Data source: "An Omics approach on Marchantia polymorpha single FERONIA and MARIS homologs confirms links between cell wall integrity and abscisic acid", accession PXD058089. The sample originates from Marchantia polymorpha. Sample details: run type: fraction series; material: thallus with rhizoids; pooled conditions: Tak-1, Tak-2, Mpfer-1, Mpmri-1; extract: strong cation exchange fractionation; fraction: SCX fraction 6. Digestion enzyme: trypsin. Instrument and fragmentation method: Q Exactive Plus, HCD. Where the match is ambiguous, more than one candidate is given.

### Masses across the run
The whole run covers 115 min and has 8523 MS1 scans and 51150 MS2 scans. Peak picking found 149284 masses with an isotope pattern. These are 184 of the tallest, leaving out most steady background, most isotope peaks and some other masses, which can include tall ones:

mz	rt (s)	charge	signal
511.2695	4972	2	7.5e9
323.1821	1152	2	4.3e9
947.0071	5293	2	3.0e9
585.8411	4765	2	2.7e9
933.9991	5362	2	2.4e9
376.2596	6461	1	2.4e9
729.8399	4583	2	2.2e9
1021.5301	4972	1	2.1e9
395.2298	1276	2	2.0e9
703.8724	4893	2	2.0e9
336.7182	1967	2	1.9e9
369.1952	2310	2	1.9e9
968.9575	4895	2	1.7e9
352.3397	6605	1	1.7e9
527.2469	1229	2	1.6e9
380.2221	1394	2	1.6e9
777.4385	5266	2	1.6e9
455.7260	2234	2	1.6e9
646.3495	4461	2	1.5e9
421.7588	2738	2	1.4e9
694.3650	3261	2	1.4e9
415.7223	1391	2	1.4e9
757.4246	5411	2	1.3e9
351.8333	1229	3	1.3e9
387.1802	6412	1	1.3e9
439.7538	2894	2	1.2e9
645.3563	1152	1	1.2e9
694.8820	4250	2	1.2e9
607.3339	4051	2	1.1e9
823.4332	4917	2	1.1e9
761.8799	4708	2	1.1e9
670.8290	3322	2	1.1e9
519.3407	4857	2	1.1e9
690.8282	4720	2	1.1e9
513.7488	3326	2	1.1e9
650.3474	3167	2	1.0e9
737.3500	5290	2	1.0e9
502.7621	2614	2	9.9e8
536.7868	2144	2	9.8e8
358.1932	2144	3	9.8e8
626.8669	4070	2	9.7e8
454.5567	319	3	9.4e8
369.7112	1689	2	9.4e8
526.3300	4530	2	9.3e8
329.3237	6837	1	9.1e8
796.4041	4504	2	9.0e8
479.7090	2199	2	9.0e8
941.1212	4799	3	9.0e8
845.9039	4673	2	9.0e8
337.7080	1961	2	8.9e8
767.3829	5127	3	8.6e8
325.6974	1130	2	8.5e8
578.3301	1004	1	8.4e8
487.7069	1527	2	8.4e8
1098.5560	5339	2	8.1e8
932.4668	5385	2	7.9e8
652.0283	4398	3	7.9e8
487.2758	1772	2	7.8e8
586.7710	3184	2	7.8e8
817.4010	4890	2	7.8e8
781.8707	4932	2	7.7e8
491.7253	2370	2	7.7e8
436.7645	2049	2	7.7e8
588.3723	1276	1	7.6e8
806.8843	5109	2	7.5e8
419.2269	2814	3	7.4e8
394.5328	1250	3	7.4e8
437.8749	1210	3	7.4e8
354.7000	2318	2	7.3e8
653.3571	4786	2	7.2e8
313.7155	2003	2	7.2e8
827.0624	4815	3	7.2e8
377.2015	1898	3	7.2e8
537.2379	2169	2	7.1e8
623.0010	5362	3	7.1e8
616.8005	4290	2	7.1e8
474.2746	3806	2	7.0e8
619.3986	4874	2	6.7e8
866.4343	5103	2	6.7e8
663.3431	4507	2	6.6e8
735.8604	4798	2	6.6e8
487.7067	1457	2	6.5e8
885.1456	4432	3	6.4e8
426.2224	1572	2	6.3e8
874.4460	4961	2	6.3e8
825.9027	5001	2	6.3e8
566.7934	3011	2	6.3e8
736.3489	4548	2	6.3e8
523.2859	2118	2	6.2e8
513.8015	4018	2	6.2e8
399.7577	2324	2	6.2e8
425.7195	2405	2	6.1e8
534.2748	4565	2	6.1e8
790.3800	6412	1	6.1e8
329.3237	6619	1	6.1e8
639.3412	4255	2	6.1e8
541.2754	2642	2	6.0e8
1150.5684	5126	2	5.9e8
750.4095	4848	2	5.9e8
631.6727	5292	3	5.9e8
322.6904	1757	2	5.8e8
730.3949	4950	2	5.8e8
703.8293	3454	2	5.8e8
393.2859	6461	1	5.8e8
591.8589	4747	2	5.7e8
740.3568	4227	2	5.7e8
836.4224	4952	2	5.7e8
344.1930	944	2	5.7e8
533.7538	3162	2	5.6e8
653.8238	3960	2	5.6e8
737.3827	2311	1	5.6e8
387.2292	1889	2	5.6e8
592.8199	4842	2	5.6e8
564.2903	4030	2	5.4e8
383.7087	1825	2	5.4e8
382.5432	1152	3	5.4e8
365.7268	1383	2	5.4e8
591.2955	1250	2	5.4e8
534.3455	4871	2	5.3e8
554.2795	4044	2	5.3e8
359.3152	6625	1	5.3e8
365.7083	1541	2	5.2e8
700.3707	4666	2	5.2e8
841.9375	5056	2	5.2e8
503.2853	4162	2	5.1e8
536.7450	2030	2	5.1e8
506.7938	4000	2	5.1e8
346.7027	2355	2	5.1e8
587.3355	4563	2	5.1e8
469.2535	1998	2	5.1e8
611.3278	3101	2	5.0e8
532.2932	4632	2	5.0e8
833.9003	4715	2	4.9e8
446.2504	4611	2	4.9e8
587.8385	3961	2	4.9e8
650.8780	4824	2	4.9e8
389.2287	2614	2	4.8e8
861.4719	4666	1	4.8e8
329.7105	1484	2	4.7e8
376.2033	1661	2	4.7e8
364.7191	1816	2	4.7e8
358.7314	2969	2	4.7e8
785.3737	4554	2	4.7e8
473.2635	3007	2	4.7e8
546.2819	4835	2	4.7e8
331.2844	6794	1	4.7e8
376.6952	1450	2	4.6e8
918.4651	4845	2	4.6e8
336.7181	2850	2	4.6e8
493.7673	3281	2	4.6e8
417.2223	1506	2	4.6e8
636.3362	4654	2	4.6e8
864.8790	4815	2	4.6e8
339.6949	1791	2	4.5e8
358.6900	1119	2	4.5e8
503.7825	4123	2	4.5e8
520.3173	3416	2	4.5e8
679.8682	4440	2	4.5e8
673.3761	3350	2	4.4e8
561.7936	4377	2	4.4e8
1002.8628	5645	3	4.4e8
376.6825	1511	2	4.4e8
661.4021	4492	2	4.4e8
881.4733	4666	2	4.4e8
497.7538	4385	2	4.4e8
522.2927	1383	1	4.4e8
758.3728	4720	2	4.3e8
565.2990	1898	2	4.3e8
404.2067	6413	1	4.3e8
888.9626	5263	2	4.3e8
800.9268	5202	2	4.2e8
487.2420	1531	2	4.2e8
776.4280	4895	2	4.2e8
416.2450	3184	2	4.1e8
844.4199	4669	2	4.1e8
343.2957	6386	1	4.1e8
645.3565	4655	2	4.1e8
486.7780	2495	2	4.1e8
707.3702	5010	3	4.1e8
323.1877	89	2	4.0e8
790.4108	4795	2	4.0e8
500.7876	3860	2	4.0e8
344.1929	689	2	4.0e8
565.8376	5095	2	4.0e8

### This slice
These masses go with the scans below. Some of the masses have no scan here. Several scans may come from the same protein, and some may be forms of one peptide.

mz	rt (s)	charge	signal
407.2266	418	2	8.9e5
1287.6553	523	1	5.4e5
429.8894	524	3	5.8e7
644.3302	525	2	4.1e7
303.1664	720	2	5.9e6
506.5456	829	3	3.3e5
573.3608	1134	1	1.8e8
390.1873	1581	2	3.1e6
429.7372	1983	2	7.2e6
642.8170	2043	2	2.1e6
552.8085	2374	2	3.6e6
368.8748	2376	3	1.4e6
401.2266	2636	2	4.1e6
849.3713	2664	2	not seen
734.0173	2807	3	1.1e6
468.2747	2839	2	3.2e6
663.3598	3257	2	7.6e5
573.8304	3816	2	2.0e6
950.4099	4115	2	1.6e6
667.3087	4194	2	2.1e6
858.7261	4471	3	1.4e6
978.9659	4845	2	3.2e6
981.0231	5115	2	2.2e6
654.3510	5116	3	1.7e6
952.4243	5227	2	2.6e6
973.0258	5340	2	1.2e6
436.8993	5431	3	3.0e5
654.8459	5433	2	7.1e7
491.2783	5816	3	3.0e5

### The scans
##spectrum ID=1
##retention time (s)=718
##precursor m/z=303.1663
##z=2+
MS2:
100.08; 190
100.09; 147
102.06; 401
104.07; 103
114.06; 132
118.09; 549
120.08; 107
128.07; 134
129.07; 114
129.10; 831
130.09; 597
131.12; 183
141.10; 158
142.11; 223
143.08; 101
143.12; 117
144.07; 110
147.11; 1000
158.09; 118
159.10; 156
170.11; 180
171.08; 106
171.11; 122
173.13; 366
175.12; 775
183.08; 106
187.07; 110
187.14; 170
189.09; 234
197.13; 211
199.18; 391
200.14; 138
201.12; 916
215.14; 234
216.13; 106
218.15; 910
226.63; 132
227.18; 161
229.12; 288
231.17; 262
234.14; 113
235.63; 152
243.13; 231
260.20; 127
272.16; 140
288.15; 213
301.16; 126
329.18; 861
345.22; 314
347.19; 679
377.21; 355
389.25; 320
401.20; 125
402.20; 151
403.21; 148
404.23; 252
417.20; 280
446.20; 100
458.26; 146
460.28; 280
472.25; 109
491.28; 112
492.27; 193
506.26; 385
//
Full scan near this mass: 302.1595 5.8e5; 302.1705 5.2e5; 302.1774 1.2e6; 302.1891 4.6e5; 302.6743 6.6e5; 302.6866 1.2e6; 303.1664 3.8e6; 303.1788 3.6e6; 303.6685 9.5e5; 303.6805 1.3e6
Peptide matches: unknown

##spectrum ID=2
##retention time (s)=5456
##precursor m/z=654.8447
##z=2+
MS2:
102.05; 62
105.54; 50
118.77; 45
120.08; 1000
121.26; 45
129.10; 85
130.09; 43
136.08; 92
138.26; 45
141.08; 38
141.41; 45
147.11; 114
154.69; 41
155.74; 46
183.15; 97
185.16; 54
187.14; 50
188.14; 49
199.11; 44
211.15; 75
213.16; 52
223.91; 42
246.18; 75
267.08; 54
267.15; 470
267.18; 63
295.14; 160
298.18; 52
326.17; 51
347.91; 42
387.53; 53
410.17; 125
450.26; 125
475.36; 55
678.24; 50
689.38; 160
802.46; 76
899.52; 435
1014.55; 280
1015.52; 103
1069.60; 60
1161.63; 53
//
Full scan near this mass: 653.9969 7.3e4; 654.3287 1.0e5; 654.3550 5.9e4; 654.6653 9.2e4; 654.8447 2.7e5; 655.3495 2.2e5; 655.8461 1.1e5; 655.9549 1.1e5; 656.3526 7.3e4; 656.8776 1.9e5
Peptide matches:
#1 FFDPLSLAGDVK, near certain
Explained peaks: 147.11 is y1; 246.18 is y2; 689.38 is y7; 802.46 is y8; 899.52 is y9; 450.26 is y9^2+; 1014.55 is y10; 295.14 is b2; 410.17 is b3; 129.10 is y1-18; 130.09 is y1-17; 267.15 is a2; 183.15 is internal-PL-28; 211.15 is internal-PL; 298.18 is internal-PLS; 120.08 is Imm-F

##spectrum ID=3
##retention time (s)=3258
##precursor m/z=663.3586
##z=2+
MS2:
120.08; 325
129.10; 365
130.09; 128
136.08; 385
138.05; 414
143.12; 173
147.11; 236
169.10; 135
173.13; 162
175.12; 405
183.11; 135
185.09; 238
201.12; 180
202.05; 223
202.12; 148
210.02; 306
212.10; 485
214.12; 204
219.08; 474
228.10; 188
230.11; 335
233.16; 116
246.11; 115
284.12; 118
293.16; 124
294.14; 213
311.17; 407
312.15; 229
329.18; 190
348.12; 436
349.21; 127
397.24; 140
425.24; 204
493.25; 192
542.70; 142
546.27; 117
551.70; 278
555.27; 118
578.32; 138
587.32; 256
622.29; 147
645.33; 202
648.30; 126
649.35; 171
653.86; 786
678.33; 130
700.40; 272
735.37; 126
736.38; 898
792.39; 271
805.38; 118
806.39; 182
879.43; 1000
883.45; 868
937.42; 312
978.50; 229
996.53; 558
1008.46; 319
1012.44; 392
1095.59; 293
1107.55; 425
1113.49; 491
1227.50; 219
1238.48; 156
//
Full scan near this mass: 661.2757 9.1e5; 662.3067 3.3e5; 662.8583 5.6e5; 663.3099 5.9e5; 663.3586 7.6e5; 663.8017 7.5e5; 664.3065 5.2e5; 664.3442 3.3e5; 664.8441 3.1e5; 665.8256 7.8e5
Peptide matches:
#1 QTVLFSATQTTK selected as M+1, near certain
Explained peaks: 147.11 is y1; 349.21 is y3; 578.32 is y5; 649.35 is y6; 736.38 is y7; 883.45 is y8; 996.53 is y9; 1095.59 is y10; 230.11 is b2; 329.18 is b3; 129.10 is y1-18; 130.09 is y1-17; 212.10 is b2-18; 311.17 is b3-18; 312.15 is b3-17; 425.24 is b4-17; 202.12 is a2; 653.86 is parent-18^2+; 120.08 is Imm-F

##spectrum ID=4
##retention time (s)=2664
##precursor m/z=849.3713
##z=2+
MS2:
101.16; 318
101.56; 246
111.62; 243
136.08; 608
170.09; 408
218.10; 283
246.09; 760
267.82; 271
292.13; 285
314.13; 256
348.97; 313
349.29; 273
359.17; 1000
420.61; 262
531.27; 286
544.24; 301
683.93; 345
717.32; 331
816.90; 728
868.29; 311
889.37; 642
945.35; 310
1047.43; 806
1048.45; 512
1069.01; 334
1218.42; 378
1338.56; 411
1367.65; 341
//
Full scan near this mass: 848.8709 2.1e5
Peptide matches:
#1 NMLYQSAGDADNQGGR selected as M+1, very likely
Explained peaks: 717.32 is y7; 889.37 is y9; 1047.43 is y11; 1338.56 is y13; 246.09 is b2; 359.17 is b3; 218.10 is a2; 292.13 is internal-YQ; 136.08 is Imm-Y

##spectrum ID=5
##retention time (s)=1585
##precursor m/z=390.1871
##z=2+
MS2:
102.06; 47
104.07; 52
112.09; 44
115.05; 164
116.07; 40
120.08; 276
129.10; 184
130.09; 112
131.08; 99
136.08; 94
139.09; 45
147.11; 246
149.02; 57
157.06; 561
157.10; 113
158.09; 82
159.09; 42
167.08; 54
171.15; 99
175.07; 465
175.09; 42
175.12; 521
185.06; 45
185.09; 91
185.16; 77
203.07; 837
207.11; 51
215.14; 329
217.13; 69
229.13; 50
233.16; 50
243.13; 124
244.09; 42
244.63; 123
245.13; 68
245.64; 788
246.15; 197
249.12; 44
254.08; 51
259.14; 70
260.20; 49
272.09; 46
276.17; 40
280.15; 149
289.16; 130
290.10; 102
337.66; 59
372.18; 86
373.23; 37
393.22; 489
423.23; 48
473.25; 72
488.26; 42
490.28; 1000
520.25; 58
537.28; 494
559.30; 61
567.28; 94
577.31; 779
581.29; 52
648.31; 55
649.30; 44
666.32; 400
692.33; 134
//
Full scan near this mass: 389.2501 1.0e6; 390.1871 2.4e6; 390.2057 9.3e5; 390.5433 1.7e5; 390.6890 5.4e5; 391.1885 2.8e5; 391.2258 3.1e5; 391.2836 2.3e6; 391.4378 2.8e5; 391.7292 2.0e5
Peptide matches:
#1 SDSPFAR, near certain
Explained peaks: 175.12 is y1; 246.15 is y2; 393.22 is y3; 490.28 is y4; 245.64 is y4^2+; 577.31 is y5; 289.16 is y5^2+; 692.33 is y6; 203.07 is b2; 290.10 is b3; 158.09 is y1-17; 229.13 is y2-17; 473.25 is y4-17; 559.30 is y5-18; 280.15 is y5-18^2+; 337.66 is y6-18^2+; 185.06 is b2-18; 272.09 is b3-18; 175.07 is a2; 157.10 is internal-SP-28; 167.08 is internal-SP-18; 185.09 is internal-SP; 217.13 is internal-PF-28; 245.13 is internal-PF; 112.09 is Imm-R-17; 120.08 is Imm-F

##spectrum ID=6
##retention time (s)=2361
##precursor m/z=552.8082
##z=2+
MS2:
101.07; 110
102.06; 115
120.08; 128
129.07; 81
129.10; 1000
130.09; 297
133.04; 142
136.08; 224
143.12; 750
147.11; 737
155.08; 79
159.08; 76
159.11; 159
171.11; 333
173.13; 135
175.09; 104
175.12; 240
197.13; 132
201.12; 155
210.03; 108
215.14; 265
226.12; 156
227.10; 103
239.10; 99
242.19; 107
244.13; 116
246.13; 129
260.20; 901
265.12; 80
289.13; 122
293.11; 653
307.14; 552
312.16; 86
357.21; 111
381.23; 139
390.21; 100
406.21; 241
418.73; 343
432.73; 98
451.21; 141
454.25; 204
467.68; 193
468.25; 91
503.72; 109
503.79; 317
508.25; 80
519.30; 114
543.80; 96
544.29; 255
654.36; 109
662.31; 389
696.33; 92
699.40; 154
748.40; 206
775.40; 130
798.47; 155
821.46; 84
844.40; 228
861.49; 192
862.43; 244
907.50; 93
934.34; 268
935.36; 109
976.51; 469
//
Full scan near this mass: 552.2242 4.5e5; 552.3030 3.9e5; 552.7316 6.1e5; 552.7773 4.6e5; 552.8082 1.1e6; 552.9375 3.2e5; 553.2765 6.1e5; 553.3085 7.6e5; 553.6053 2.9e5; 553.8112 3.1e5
Peptide matches:
#1 KDLTQIVC[+57.0215]K, near certain
Explained peaks: 147.11 is y1; 307.14 is y2; 406.21 is y3; 519.30 is y4; 748.40 is y6; 861.49 is y7; 976.51 is y8; 244.13 is b2; 357.21 is b3; 699.40 is b6; 798.47 is b7; 129.10 is y1-18; 130.09 is y1-17; 289.13 is y2-18; 226.12 is b2-18; 227.10 is b2-17; 543.80 is parent-18^2+; 544.29 is parent-17^2+; 101.07 is Imm-Q; 133.04 is Imm-C(cam)

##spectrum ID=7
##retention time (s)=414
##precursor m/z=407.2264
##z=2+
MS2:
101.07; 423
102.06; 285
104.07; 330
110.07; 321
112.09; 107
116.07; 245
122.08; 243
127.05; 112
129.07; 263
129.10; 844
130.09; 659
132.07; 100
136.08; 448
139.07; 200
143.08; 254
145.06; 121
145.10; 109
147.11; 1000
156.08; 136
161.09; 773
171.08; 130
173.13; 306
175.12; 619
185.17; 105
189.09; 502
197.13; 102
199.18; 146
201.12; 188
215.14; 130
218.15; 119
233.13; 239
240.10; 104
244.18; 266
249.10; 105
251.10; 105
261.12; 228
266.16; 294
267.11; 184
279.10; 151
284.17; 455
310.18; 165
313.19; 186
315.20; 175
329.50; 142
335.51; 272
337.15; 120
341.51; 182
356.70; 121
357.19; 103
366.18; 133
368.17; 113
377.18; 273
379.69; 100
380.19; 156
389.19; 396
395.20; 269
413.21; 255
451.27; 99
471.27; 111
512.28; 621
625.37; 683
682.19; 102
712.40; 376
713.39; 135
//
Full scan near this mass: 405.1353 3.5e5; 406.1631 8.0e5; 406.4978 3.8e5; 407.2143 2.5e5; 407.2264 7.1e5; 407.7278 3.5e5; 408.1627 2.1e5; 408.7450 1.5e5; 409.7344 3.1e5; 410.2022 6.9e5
Peptide matches:
#1 TSLVEHK, near certain
Explained peaks: 147.11 is y1; 284.17 is y2; 413.21 is y3; 512.28 is y4; 625.37 is y5; 313.19 is y5^2+; 712.40 is y6; 356.70 is y6^2+; 189.09 is b2; 129.10 is y1-18; 130.09 is y1-17; 266.16 is y2-18; 395.20 is y3-18; 171.08 is b2-18; 161.09 is a2; 366.18 is internal-VEH; 102.06 is Imm-E; 110.07 is Imm-H

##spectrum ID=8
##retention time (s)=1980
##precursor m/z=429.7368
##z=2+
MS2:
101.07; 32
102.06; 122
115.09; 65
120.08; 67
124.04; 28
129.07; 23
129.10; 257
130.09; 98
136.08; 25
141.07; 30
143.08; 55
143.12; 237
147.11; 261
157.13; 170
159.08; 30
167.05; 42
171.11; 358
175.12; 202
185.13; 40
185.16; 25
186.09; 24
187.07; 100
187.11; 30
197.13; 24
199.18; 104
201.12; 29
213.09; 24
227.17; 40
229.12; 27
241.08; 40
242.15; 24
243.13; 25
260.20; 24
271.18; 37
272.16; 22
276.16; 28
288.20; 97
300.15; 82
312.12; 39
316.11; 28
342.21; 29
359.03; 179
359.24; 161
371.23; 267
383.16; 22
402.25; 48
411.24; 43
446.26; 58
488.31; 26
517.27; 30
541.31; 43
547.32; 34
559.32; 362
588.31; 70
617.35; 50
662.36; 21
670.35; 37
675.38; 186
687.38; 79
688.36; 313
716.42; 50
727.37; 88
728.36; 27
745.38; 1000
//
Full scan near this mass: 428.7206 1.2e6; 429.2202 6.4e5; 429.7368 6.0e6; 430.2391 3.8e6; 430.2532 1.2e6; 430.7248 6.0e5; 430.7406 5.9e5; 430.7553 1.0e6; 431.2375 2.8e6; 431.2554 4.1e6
Peptide matches:
#1 LGEEAALR, near certain
Explained peaks: 175.12 is y1; 288.20 is y2; 359.24 is y3; 559.32 is y5; 688.36 is y6; 745.38 is y7; 171.11 is b2; 300.15 is b3; 271.18 is y2-17; 342.21 is y3-17; 541.31 is y5-18; 670.35 is y6-18; 727.37 is y7-18; 728.36 is y7-17; 143.12 is a2; 272.16 is a3; 115.09 is internal-AA-28; 143.08 is internal-AA; 157.13 is internal-AL-28; 159.08 is internal-GE-28; 185.13 is internal-AL; 187.07 is internal-GE; 316.11 is internal-GEE; 102.06 is Imm-E

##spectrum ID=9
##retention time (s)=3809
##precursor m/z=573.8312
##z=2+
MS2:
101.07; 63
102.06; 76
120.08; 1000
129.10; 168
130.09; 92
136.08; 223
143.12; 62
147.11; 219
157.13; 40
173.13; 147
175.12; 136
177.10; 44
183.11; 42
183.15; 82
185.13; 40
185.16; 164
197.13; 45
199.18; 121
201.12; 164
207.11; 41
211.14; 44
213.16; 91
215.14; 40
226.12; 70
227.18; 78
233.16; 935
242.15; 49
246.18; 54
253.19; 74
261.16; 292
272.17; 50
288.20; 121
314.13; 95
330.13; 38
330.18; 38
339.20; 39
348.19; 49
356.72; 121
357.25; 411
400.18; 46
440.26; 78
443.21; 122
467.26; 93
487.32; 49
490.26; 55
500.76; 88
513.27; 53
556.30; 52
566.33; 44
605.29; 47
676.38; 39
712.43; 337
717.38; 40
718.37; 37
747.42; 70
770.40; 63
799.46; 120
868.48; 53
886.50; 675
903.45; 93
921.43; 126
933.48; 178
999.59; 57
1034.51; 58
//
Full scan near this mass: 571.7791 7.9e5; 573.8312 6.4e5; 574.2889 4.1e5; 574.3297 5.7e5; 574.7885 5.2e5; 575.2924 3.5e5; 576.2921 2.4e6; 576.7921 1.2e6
Peptide matches:
#1 FLSSPQLQVK, near certain
Explained peaks: 147.11 is y1; 246.18 is y2; 487.32 is y4; 712.43 is y6; 356.72 is y6^2+; 799.46 is y7; 886.50 is y8; 999.59 is y9; 261.16 is b2; 348.19 is b3; 129.10 is y1-18; 130.09 is y1-17; 330.18 is b3-18; 233.16 is a2; 173.13 is internal-LS-28; 183.11 is internal-LS-18; 201.12 is internal-LS; 226.12 is internal-PQ; 242.15 is internal-QL; 339.20 is internal-PQL; 400.18 is internal-SSPQ; 467.26 is internal-PQLQ; 566.33 is internal-PQLQV; 101.07 is Imm-Q; 120.08 is Imm-F

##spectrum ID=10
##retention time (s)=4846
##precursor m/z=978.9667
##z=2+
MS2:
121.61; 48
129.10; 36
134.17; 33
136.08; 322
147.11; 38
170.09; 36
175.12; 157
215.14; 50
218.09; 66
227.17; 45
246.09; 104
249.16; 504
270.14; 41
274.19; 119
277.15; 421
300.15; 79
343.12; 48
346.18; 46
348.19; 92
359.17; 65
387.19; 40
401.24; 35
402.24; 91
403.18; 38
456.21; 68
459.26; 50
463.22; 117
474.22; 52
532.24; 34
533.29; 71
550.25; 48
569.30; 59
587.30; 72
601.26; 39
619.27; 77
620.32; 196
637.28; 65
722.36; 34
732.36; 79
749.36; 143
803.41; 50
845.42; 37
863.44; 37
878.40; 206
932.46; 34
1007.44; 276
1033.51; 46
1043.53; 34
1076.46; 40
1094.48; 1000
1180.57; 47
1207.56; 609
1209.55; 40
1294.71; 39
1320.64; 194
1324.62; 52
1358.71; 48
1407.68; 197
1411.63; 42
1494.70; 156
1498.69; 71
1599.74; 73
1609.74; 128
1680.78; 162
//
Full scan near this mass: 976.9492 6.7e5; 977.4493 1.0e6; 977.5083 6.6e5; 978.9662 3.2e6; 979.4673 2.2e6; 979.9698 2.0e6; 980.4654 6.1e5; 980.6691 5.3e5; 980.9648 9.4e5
Peptide matches:
#1 YLADSSLLSEEESMQVR, near certain
Explained peaks: 175.12 is y1; 274.19 is y2; 402.24 is y3; 533.29 is y4; 620.32 is y5; 749.36 is y6; 878.40 is y7; 1007.44 is y8; 1094.48 is y9; 1207.56 is y10; 1320.64 is y11; 1407.68 is y12; 1494.70 is y13; 1609.74 is y14; 1680.78 is y15; 277.15 is b2; 348.19 is b3; 463.22 is b4; 550.25 is b5; 637.28 is b6; 863.44 is b8; 1076.46 is y9-18; 532.24 is b5-18; 619.27 is b6-18; 732.36 is b7-18; 932.46 is b9-18; 249.16 is a2; 227.17 is internal-LL; 300.15 is internal-LAD; 359.17 is internal-MQV; 387.19 is internal-LADS; 401.24 is internal-SSLL; 403.18 is internal-DSSL; 136.08 is Imm-Y

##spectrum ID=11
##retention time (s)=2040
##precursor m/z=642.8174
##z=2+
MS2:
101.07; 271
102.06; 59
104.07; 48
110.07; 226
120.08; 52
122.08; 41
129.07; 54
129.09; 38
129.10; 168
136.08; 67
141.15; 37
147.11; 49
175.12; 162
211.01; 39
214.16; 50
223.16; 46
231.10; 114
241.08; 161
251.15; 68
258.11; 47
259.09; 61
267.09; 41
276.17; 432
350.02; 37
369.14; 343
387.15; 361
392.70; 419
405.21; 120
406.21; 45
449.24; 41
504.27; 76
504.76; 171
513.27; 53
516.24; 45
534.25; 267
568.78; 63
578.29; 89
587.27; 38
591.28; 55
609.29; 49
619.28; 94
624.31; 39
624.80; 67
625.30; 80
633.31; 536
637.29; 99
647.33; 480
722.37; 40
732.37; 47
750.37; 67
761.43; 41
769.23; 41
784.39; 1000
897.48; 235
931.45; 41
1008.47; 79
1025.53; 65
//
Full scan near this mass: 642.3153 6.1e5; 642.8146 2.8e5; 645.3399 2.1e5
Peptide matches:
#1 EEQIHLEETR selected as M+1, near certain
Explained peaks: 175.12 is y1; 276.17 is y2; 405.21 is y3; 534.25 is y4; 647.33 is y5; 784.39 is y6; 392.70 is y6^2+; 897.48 is y7; 449.24 is y7^2+; 1025.53 is y8; 513.27 is y8^2+; 259.09 is b2; 387.15 is b3; 637.29 is b5; 750.37 is b6; 1008.47 is b8; 516.24 is y4-18; 504.27 is y8-18^2+; 504.76 is y8-17^2+; 568.78 is y9-18^2+; 241.08 is b2-18; 369.14 is b3-18; 619.28 is b5-18; 732.37 is b6-18; 102.06 is a1; 231.10 is a2; 609.29 is a5; 633.31 is parent-18^2+; 223.16 is internal-IH-28; 251.15 is internal-IH; 258.11 is internal-EQ; 101.07 is Imm-Q; 110.07 is Imm-H

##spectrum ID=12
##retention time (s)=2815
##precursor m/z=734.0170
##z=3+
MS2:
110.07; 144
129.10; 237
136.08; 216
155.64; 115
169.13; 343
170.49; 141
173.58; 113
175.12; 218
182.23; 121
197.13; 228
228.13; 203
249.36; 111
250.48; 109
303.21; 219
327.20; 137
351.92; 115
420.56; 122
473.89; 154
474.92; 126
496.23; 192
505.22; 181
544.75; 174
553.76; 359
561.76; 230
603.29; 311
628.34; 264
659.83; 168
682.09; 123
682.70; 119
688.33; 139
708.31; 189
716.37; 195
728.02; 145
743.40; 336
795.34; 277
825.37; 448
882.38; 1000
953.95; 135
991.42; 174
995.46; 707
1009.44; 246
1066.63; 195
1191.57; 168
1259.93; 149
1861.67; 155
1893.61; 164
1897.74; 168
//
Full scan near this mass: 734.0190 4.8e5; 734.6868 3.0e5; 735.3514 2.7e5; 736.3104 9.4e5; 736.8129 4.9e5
Peptide matches:
#1 KDDHSELPSPVLSSSNDSASK, toss-up
#2 KDDHSEIPSPVLSSSNDSASK, toss-up
Mass alone cannot separate the I and L versions.
Explained peaks, assuming the first: 708.31 is y7; 795.34 is y8; 882.38 is y9; 995.46 is y10; 1191.57 is y12; 688.33 is y14^2+; 825.37 is b7; 1009.44 is b9; 505.22 is b9^2+; 553.76 is b10^2+; 603.29 is b11^2+; 659.83 is b12^2+; 129.10 is y1-18; 991.42 is b9-18; 496.23 is b9-18^2+; 544.75 is b10-18^2+; 728.02 is parent-18^3+; 169.13 is internal-PV-28; 197.13 is internal-PV; 110.07 is Imm-H

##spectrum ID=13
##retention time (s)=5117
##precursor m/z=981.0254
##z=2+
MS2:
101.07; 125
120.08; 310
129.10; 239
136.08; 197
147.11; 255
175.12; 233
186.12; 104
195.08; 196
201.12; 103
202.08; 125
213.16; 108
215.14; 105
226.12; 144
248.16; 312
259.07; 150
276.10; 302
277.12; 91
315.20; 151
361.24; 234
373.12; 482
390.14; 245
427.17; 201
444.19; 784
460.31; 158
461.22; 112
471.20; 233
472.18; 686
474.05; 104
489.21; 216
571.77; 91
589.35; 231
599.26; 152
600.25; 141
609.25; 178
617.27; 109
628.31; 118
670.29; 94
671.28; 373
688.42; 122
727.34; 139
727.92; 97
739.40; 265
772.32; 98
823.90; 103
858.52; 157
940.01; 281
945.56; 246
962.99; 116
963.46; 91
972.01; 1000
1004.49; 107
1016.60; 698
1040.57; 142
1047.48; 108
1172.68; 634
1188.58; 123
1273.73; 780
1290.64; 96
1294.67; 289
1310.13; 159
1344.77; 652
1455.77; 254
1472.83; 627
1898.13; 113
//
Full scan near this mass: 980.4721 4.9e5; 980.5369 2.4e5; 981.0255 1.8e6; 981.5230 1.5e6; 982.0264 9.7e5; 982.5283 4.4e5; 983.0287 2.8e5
Peptide matches:
#1 QM[+15.9949]NVQATGVASGLVEVITK, near certain
Explained peaks: 147.11 is y1; 248.16 is y2; 361.24 is y3; 460.31 is y4; 589.35 is y5; 688.42 is y6; 858.52 is y8; 945.56 is y9; 1016.60 is y10; 1172.68 is y12; 1273.73 is y13; 1344.77 is y14; 1472.83 is y15; 276.10 is b2; 390.14 is b3; 489.21 is b4; 617.27 is b5; 129.10 is y1-18; 259.07 is b2-17; 373.12 is b3-17; 471.20 is b4-18; 472.18 is b4-17; 599.26 is b5-18; 600.25 is b5-17; 670.29 is b6-18; 671.28 is b6-17; 772.32 is b7-17; 101.07 is a1; 461.22 is a4; 972.01 is parent-18^2+; 213.16 is internal-LV; 215.14 is internal-IT

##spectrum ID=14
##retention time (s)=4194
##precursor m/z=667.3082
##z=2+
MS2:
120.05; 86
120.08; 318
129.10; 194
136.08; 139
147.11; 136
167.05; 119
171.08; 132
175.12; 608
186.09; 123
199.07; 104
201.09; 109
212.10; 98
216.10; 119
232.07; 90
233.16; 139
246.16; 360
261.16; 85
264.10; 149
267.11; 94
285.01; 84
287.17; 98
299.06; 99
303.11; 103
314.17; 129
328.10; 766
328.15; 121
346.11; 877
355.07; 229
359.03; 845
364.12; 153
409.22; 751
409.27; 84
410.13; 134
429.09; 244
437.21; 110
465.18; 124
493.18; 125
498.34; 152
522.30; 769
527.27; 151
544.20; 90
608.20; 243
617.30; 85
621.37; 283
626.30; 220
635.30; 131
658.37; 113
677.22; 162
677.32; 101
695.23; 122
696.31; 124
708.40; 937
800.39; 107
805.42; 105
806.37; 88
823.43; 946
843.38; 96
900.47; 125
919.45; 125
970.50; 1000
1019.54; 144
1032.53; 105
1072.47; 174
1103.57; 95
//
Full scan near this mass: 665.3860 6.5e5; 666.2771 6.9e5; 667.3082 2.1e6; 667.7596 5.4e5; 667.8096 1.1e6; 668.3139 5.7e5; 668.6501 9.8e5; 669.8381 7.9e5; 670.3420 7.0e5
Peptide matches:
#1 ESM[+15.9949]FDSVIYAR, near certain
Explained peaks: 175.12 is y1; 246.16 is y2; 409.22 is y3; 522.30 is y4; 621.37 is y5; 708.40 is y6; 823.43 is y7; 970.50 is y8; 364.12 is b3; 805.42 is y7-18; 199.07 is b2-18; 346.11 is b3-18; 493.18 is b4-18; 608.20 is b5-18; 695.23 is b6-18; 410.13 is internal-M[+15.9949]FD; 120.08 is Imm-F; 136.08 is Imm-Y
Further peaks fit a co-eluting peptide: AC[+57.0215]ALLELC[+57.0215]QEK/2 at m/z 667.83, with 147.11 is y1; 232.07 is b2; 303.11 is b3; 677.32 is y5; 806.37 is y6; 1103.57 is y9

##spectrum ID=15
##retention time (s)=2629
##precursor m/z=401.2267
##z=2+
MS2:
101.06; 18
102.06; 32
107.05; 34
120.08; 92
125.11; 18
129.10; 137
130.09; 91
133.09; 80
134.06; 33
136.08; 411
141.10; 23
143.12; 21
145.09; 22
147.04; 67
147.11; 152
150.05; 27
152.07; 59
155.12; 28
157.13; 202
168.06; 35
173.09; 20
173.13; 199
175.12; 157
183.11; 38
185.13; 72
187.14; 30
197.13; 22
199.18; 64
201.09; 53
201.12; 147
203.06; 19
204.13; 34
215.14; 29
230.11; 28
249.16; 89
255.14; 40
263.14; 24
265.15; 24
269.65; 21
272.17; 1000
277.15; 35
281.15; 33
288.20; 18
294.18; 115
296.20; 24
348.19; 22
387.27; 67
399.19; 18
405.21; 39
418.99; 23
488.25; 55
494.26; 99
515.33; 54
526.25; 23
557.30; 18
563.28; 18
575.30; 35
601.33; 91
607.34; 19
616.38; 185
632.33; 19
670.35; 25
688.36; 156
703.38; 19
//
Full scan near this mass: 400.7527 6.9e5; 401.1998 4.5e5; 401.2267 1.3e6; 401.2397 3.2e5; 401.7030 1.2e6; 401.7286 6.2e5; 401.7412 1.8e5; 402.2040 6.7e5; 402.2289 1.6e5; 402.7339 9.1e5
Peptide matches:
#1 LSLTDPR, very likely
Explained peaks: 175.12 is y1; 272.17 is y2; 488.25 is y4; 601.33 is y5; 688.36 is y6; 201.12 is b2; 255.14 is y2-17; 670.35 is y6-18; 183.11 is b2-18; 296.20 is b3-18; 173.13 is a2

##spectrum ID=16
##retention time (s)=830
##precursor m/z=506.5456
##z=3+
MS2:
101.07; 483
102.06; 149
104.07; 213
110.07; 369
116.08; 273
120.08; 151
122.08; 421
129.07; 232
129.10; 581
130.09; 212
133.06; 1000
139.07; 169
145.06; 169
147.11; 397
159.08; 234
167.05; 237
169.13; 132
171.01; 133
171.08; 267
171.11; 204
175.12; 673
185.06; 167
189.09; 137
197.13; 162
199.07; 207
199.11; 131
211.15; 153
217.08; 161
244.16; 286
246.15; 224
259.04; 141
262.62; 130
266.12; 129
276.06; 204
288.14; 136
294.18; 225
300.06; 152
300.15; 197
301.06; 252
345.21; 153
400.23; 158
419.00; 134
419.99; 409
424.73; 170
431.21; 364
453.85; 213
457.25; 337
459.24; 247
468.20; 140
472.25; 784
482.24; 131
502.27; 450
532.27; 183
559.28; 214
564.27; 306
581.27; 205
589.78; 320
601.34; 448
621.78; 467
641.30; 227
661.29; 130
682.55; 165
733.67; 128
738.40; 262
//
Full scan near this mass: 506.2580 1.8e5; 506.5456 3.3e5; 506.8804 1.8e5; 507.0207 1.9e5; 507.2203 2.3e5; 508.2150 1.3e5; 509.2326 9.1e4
Peptide matches:
#1 DC[+57.0215]DM[+15.9949]NQHVNNVR, near certain
Explained peaks: 175.12 is y1; 502.27 is y4; 601.34 is y5; 738.40 is y6; 564.27 is y9^2+; 621.78 is y10^2+; 468.20 is y11^3+; 276.06 is b2; 482.24 is y8-17^2+; 532.27 is y9-64^2+; 589.78 is y10-64^2+; 101.07 is Imm-Q; 110.07 is Imm-H

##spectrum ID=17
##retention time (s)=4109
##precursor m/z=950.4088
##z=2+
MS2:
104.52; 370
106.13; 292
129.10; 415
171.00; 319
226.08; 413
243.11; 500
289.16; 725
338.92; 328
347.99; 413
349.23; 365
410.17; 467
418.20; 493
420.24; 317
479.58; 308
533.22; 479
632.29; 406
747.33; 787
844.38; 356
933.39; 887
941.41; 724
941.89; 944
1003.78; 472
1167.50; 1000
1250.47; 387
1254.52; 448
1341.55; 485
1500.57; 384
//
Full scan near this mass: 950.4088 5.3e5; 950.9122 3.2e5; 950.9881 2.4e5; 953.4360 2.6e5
Peptide matches:
#1 QNTTNSSSFWDVDEGGR, near certain
Explained peaks: 289.16 is y3; 418.20 is y4; 533.22 is y5; 632.29 is y6; 747.33 is y7; 933.39 is y8; 1167.50 is y10; 1254.52 is y11; 1341.55 is y12; 243.11 is b2; 226.08 is b2-17; 941.89 is parent-17^2+

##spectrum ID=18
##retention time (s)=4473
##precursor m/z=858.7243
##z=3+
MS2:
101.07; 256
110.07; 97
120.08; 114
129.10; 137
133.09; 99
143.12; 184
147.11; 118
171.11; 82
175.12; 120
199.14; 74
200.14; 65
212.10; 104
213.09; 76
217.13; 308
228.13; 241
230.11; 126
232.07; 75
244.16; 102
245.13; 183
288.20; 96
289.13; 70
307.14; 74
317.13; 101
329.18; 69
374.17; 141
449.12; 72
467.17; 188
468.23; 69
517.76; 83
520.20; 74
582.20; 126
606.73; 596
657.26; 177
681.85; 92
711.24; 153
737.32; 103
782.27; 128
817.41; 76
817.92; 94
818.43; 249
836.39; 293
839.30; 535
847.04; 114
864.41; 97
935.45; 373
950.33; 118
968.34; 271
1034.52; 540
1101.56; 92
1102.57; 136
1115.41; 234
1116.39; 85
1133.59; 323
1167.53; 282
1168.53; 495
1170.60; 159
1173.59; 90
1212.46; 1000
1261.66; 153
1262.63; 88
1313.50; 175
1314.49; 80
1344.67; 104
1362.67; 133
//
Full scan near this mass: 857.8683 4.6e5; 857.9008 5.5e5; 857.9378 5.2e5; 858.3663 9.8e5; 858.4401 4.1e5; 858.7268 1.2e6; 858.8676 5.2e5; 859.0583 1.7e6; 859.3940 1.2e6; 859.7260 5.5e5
Peptide matches:
#1 GIDEQGHVVVVQTPFEGAEDC[+57.0215]C[+57.0215]K, near certain
Explained peaks: 147.11 is y1; 307.14 is y2; 467.17 is y3; 582.20 is y4; 711.24 is y5; 782.27 is y6; 839.30 is y7; 968.34 is y8; 1115.41 is y9; 1212.46 is y10; 606.73 is y10^2+; 1313.50 is y11; 657.26 is y11^2+; 171.11 is b2; 737.32 is b7; 836.39 is b8; 935.45 is b9; 468.23 is b9^2+; 1034.52 is b10; 517.76 is b10^2+; 1133.59 is b11; 1261.66 is b12; 681.85 is b13^2+; 129.10 is y1-18; 289.13 is y2-18; 950.33 is y8-18; 1344.67 is b13-18; 143.12 is a2; 199.14 is internal-VV; 200.14 is internal-VQ-28; 212.10 is internal-QT-18; 217.13 is internal-PF-28; 228.13 is internal-VQ; 230.11 is internal-QT; 245.13 is internal-PF; 329.18 is internal-VQT; 374.17 is internal-PFE; 101.07 is Imm-Q; 110.07 is Imm-H; 120.08 is Imm-F

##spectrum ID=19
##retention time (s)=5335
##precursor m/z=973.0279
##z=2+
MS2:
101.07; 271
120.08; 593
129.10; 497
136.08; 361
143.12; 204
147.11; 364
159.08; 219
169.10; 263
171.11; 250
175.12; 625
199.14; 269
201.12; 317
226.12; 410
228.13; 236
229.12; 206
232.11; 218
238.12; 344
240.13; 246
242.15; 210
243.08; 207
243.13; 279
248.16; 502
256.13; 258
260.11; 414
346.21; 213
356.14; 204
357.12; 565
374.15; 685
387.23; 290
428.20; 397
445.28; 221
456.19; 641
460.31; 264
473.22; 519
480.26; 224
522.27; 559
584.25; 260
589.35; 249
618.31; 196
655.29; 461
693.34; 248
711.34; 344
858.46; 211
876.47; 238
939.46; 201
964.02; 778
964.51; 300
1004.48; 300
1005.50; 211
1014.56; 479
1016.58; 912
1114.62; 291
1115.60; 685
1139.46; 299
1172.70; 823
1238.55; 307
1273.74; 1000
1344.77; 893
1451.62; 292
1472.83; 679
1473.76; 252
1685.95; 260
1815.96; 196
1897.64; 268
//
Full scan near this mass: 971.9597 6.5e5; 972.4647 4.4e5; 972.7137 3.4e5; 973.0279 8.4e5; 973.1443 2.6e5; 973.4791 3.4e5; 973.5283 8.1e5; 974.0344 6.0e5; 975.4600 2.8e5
Relative to scan 13, this peptide measures about 15.99 Da lighter. The peaks in common include that scan's y2, y4, y5, y10, y12, y13, y14 and y15. Moved by the same mass: scan 13's b2 to 260.11, b3 to 374.15, b4 to 473.22.
Peptide matches:
#1 QMNVQATGVASGLVEVITK, near certain
Explained peaks: 147.11 is y1; 248.16 is y2; 460.31 is y4; 589.35 is y5; 1016.58 is y10; 1172.70 is y12; 1273.74 is y13; 1344.77 is y14; 1472.83 is y15; 1685.95 is y17; 260.11 is b2; 374.15 is b3; 473.22 is b4; 129.10 is y1-18; 243.08 is b2-17; 356.14 is b3-18; 357.12 is b3-17; 456.19 is b4-17; 584.25 is b5-17; 655.29 is b6-17; 101.07 is a1; 232.11 is a2; 964.02 is parent-18^2+; 964.51 is parent-17^2+; 143.12 is internal-VA-28; 159.08 is internal-TG; 171.11 is internal-VA; 201.12 is internal-VE-28; 228.13 is internal-VQ; 229.12 is internal-VE

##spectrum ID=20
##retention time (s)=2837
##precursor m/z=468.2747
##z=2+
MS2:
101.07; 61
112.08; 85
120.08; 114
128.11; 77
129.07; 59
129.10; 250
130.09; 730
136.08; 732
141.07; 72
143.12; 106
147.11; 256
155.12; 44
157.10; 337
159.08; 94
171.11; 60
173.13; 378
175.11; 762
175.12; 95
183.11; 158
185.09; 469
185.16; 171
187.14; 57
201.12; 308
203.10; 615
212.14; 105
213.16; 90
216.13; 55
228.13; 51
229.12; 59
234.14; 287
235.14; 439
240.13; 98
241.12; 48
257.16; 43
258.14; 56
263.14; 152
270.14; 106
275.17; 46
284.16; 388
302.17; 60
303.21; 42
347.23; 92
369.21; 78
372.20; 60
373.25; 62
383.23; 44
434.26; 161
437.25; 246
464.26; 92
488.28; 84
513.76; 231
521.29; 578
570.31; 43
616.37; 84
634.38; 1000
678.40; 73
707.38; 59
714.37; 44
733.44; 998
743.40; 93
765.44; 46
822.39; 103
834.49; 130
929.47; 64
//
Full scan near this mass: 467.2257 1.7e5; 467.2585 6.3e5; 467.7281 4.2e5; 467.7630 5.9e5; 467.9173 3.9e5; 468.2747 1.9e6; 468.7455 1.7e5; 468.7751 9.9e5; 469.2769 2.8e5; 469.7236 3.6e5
Peptide matches:
#1 TTVLSSLSK, near certain
Explained peaks: 147.11 is y1; 234.14 is y2; 347.23 is y3; 434.26 is y4; 521.29 is y5; 634.38 is y6; 733.44 is y7; 834.49 is y8; 203.10 is b2; 302.17 is b3; 129.10 is y1-18; 130.09 is y1-17; 216.13 is y2-18; 185.09 is b2-18; 284.16 is b3-18; 175.11 is a2; 173.13 is internal-TV-28; 183.11 is internal-TV-18; 185.16 is internal-VL-28; 201.12 is internal-TV; 213.16 is internal-VL

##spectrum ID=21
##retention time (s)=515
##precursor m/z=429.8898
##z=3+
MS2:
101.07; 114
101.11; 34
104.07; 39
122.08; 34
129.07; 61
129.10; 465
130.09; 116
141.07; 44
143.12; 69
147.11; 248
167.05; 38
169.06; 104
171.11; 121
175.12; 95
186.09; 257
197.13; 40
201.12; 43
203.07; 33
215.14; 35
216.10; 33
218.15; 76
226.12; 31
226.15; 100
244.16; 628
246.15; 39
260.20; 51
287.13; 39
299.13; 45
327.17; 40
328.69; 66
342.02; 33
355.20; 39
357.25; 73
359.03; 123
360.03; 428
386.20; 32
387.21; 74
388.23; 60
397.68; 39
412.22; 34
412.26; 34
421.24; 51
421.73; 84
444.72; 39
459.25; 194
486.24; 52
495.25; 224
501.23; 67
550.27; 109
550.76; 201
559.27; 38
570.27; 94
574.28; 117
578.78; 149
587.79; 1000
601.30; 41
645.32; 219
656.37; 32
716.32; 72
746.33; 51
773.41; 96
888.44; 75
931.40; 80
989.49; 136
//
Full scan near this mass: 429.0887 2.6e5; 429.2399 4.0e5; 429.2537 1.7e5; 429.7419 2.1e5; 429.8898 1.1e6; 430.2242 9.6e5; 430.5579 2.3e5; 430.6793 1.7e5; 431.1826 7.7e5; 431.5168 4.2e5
Peptide matches:
#1 IGQTDKADSQPK, near certain
Explained peaks: 147.11 is y1; 244.16 is y2; 459.25 is y4; 574.28 is y5; 645.32 is y6; 773.41 is y7; 387.21 is y7^2+; 888.44 is y8; 444.72 is y8^2+; 989.49 is y9; 495.25 is y9^2+; 559.27 is y10^2+; 587.79 is y11^2+; 171.11 is b2; 129.10 is y1-18; 130.09 is y1-17; 226.15 is y2-18; 355.20 is y3-17; 486.24 is y9-18^2+; 550.27 is y10-18^2+; 550.76 is y10-17^2+; 578.78 is y11-18^2+; 143.12 is a2; 186.09 is internal-GQ; 203.07 is internal-DS; 216.10 is internal-SQ; 226.12 is internal-QP; 287.13 is internal-GQT; 101.07 is Imm-Q; 101.11 is Imm-K

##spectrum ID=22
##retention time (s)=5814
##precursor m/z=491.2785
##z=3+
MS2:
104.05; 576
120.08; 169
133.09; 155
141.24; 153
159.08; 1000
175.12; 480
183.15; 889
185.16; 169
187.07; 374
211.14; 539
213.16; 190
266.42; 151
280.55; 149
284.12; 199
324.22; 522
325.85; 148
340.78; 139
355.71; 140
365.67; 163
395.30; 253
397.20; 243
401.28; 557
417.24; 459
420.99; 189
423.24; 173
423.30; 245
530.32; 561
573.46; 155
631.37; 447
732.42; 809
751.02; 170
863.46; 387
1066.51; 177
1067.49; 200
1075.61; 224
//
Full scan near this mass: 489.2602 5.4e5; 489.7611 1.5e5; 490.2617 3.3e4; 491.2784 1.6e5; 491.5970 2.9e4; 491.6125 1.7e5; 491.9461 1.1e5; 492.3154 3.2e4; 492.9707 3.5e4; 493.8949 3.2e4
Peptide matches:
#1 DAPILVMTTEILR, near certain
Explained peaks: 175.12 is y1; 401.28 is y3; 530.32 is y4; 631.37 is y5; 732.42 is y6; 863.46 is y7; 1075.61 is y9; 187.07 is b2; 284.12 is b3; 397.20 is b4; 159.08 is a2; 183.15 is internal-PI-28; 185.16 is internal-LV-28; 211.14 is internal-PI; 213.16 is internal-LV; 324.22 is internal-PIL; 423.30 is internal-PILV; 104.05 is Imm-M

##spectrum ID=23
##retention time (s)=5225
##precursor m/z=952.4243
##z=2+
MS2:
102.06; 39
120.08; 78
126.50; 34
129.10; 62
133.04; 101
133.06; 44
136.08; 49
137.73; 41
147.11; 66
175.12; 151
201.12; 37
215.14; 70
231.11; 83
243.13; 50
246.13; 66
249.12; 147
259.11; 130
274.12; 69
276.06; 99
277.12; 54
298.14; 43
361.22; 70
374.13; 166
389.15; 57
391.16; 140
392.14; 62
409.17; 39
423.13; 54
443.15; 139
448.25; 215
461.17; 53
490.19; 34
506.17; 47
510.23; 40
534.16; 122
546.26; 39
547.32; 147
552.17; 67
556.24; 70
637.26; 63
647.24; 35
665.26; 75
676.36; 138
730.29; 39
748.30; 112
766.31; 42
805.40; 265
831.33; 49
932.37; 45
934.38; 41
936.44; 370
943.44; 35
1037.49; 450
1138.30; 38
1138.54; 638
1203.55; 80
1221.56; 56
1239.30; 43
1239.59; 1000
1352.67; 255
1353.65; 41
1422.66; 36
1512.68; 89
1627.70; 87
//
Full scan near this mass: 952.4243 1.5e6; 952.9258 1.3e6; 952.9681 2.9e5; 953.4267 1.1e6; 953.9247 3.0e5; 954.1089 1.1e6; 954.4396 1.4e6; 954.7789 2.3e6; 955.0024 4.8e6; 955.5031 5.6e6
Peptide matches:
#1 EFDC[+57.0215]LTTTMEEVSSVR, near certain
Explained peaks: 175.12 is y1; 361.22 is y3; 448.25 is y4; 547.32 is y5; 676.36 is y6; 805.40 is y7; 936.44 is y8; 1037.49 is y9; 1138.54 is y10; 1239.59 is y11; 1352.67 is y12; 277.12 is b2; 392.14 is b3; 552.17 is b4; 665.26 is b5; 766.31 is b6; 1221.56 is y11-18; 259.11 is b2-18; 374.13 is b3-18; 534.16 is b4-18; 748.30 is b6-18; 102.06 is a1; 249.12 is a2; 637.26 is a5; 215.14 is internal-LT; 246.13 is internal-C[+57.0215]L-28; 274.12 is internal-C[+57.0215]L; 276.06 is internal-DC[+57.0215]; 389.15 is internal-DC[+57.0215]L; 423.13 is internal-FDC[+57.0215]; 490.19 is internal-DC[+57.0215]LT; 120.08 is Imm-F; 133.04 is Imm-C(cam)

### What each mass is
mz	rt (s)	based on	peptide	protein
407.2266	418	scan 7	TSLVEHK	Protein arginine N-methyltransferase PRMT10 (A0AAF6BCI9)
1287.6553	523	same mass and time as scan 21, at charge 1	IGQTDKADSQPK	Uncharacterized protein (A0A176WEB0)
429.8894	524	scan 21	IGQTDKADSQPK	Uncharacterized protein (A0A176WEB0)
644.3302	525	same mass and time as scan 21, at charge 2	IGQTDKADSQPK	Uncharacterized protein (A0A176WEB0)
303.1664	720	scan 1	no label	-
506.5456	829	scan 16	DC[+57.0215]DM[+15.9949]NQHVNNVR	Acyl-[acyl-carrier-protein] hydrolase (A0A176VS64)
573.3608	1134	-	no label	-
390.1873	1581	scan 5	SDSPFAR	Uncharacterized protein (A0AAF6BXD1)
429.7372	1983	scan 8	LGEEAALR	Acyl-[acyl-carrier-protein] hydrolase (A0A176VS64)
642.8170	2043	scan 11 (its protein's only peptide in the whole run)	EEQIHLEETR selected as M+1	RPW8 domain-containing protein (A0AAF6AYY8) (rests on one peptide)
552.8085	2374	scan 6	KDLTQIVC[+57.0215]K	Uncharacterized protein (A0A176WEB0)
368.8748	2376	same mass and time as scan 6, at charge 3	KDLTQIVC[+57.0215]K	Uncharacterized protein (A0A176WEB0)
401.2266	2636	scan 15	LSLTDPR	Helicase ATP-binding domain-containing protein (A0A176VRR5)
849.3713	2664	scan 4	NMLYQSAGDADNQGGR selected as M+1	Helicase ATP-binding domain-containing protein (A0A176VRR5)
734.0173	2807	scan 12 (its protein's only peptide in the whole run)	KDDHSELPSPVLSSSNDSASK (I or L uncertain)	VTT domain-containing protein (A0A176W5S7) (rests on one peptide)
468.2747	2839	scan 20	TTVLSSLSK	Helicase ATP-binding domain-containing protein (A0A176VRR5)
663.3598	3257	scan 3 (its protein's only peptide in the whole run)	QTVLFSATQTTK selected as M+1	ATP-dependent RNA helicase (A0A176WML7) (rests on one peptide)
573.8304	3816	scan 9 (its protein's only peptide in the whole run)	FLSSPQLQVK	RNase III domain-containing protein (A0AAF6ALH3) (rests on one peptide)
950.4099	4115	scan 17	QNTTNSSSFWDVDEGGR	Helicase ATP-binding domain-containing protein (A0A176VRR5)
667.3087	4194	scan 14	ESM[+15.9949]FDSVIYAR	Protein arginine N-methyltransferase PRMT10 (A0AAF6BCI9)
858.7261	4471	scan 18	GIDEQGHVVVVQTPFEGAEDC[+57.0215]C[+57.0215]K	Helicase ATP-binding domain-containing protein (A0A176VRR5)
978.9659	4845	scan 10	YLADSSLLSEEESMQVR	Helicase ATP-binding domain-containing protein (A0A176VRR5)
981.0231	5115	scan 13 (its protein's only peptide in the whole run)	QM[+15.9949]NVQATGVASGLVEVITK	Uncharacterized protein (A0A176WSB2) (rests on one peptide)
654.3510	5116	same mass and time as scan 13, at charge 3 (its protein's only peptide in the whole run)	QM[+15.9949]NVQATGVASGLVEVITK	Uncharacterized protein (A0A176WSB2) (rests on one peptide)
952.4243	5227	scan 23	EFDC[+57.0215]LTTTMEEVSSVR	Protein arginine N-methyltransferase PRMT10 (A0AAF6BCI9)
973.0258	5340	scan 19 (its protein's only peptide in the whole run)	QMNVQATGVASGLVEVITK	Uncharacterized protein (A0A176WSB2) (rests on one peptide)
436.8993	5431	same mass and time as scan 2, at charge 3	FFDPLSLAGDVK	Chlorophyll a-b binding protein, chloroplastic (A0A176VZD6)
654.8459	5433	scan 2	FFDPLSLAGDVK	Chlorophyll a-b binding protein, chloroplastic (A0A176VZD6)
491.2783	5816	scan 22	DAPILVMTTEILR	Helicase ATP-binding domain-containing protein (A0A176VRR5)

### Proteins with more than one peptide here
- Scans 4, 10, 15, 17, 18, 20 and 22: 7 peptides of Helicase ATP-binding domain-containing protein (AXG93_4316s1000, A0A176VRR5). These scans cover residues 501-529, 627-650, 735-751, 820-828 and 853-875 of its 1433 residues.
- Scans 6 and 21: 2 peptides of Uncharacterized protein (AXG93_942s1090, A0A176WEB0). These scans cover residues 116-124 and 132-143 of its 148 residues.
- Scans 7, 14 and 23: 3 peptides of Protein arginine N-methyltransferase PRMT10 (Mp_4g22160, A0AAF6BCI9). These scans cover residues 197-207, 231-237 and 301-316 of its 428 residues.
- Scans 8 and 16: 2 peptides of Acyl-[acyl-carrier-protein] hydrolase (AXG93_4284s1070, A0A176VS64). These scans cover residues 247-254 and 264-275 of its 352 residues.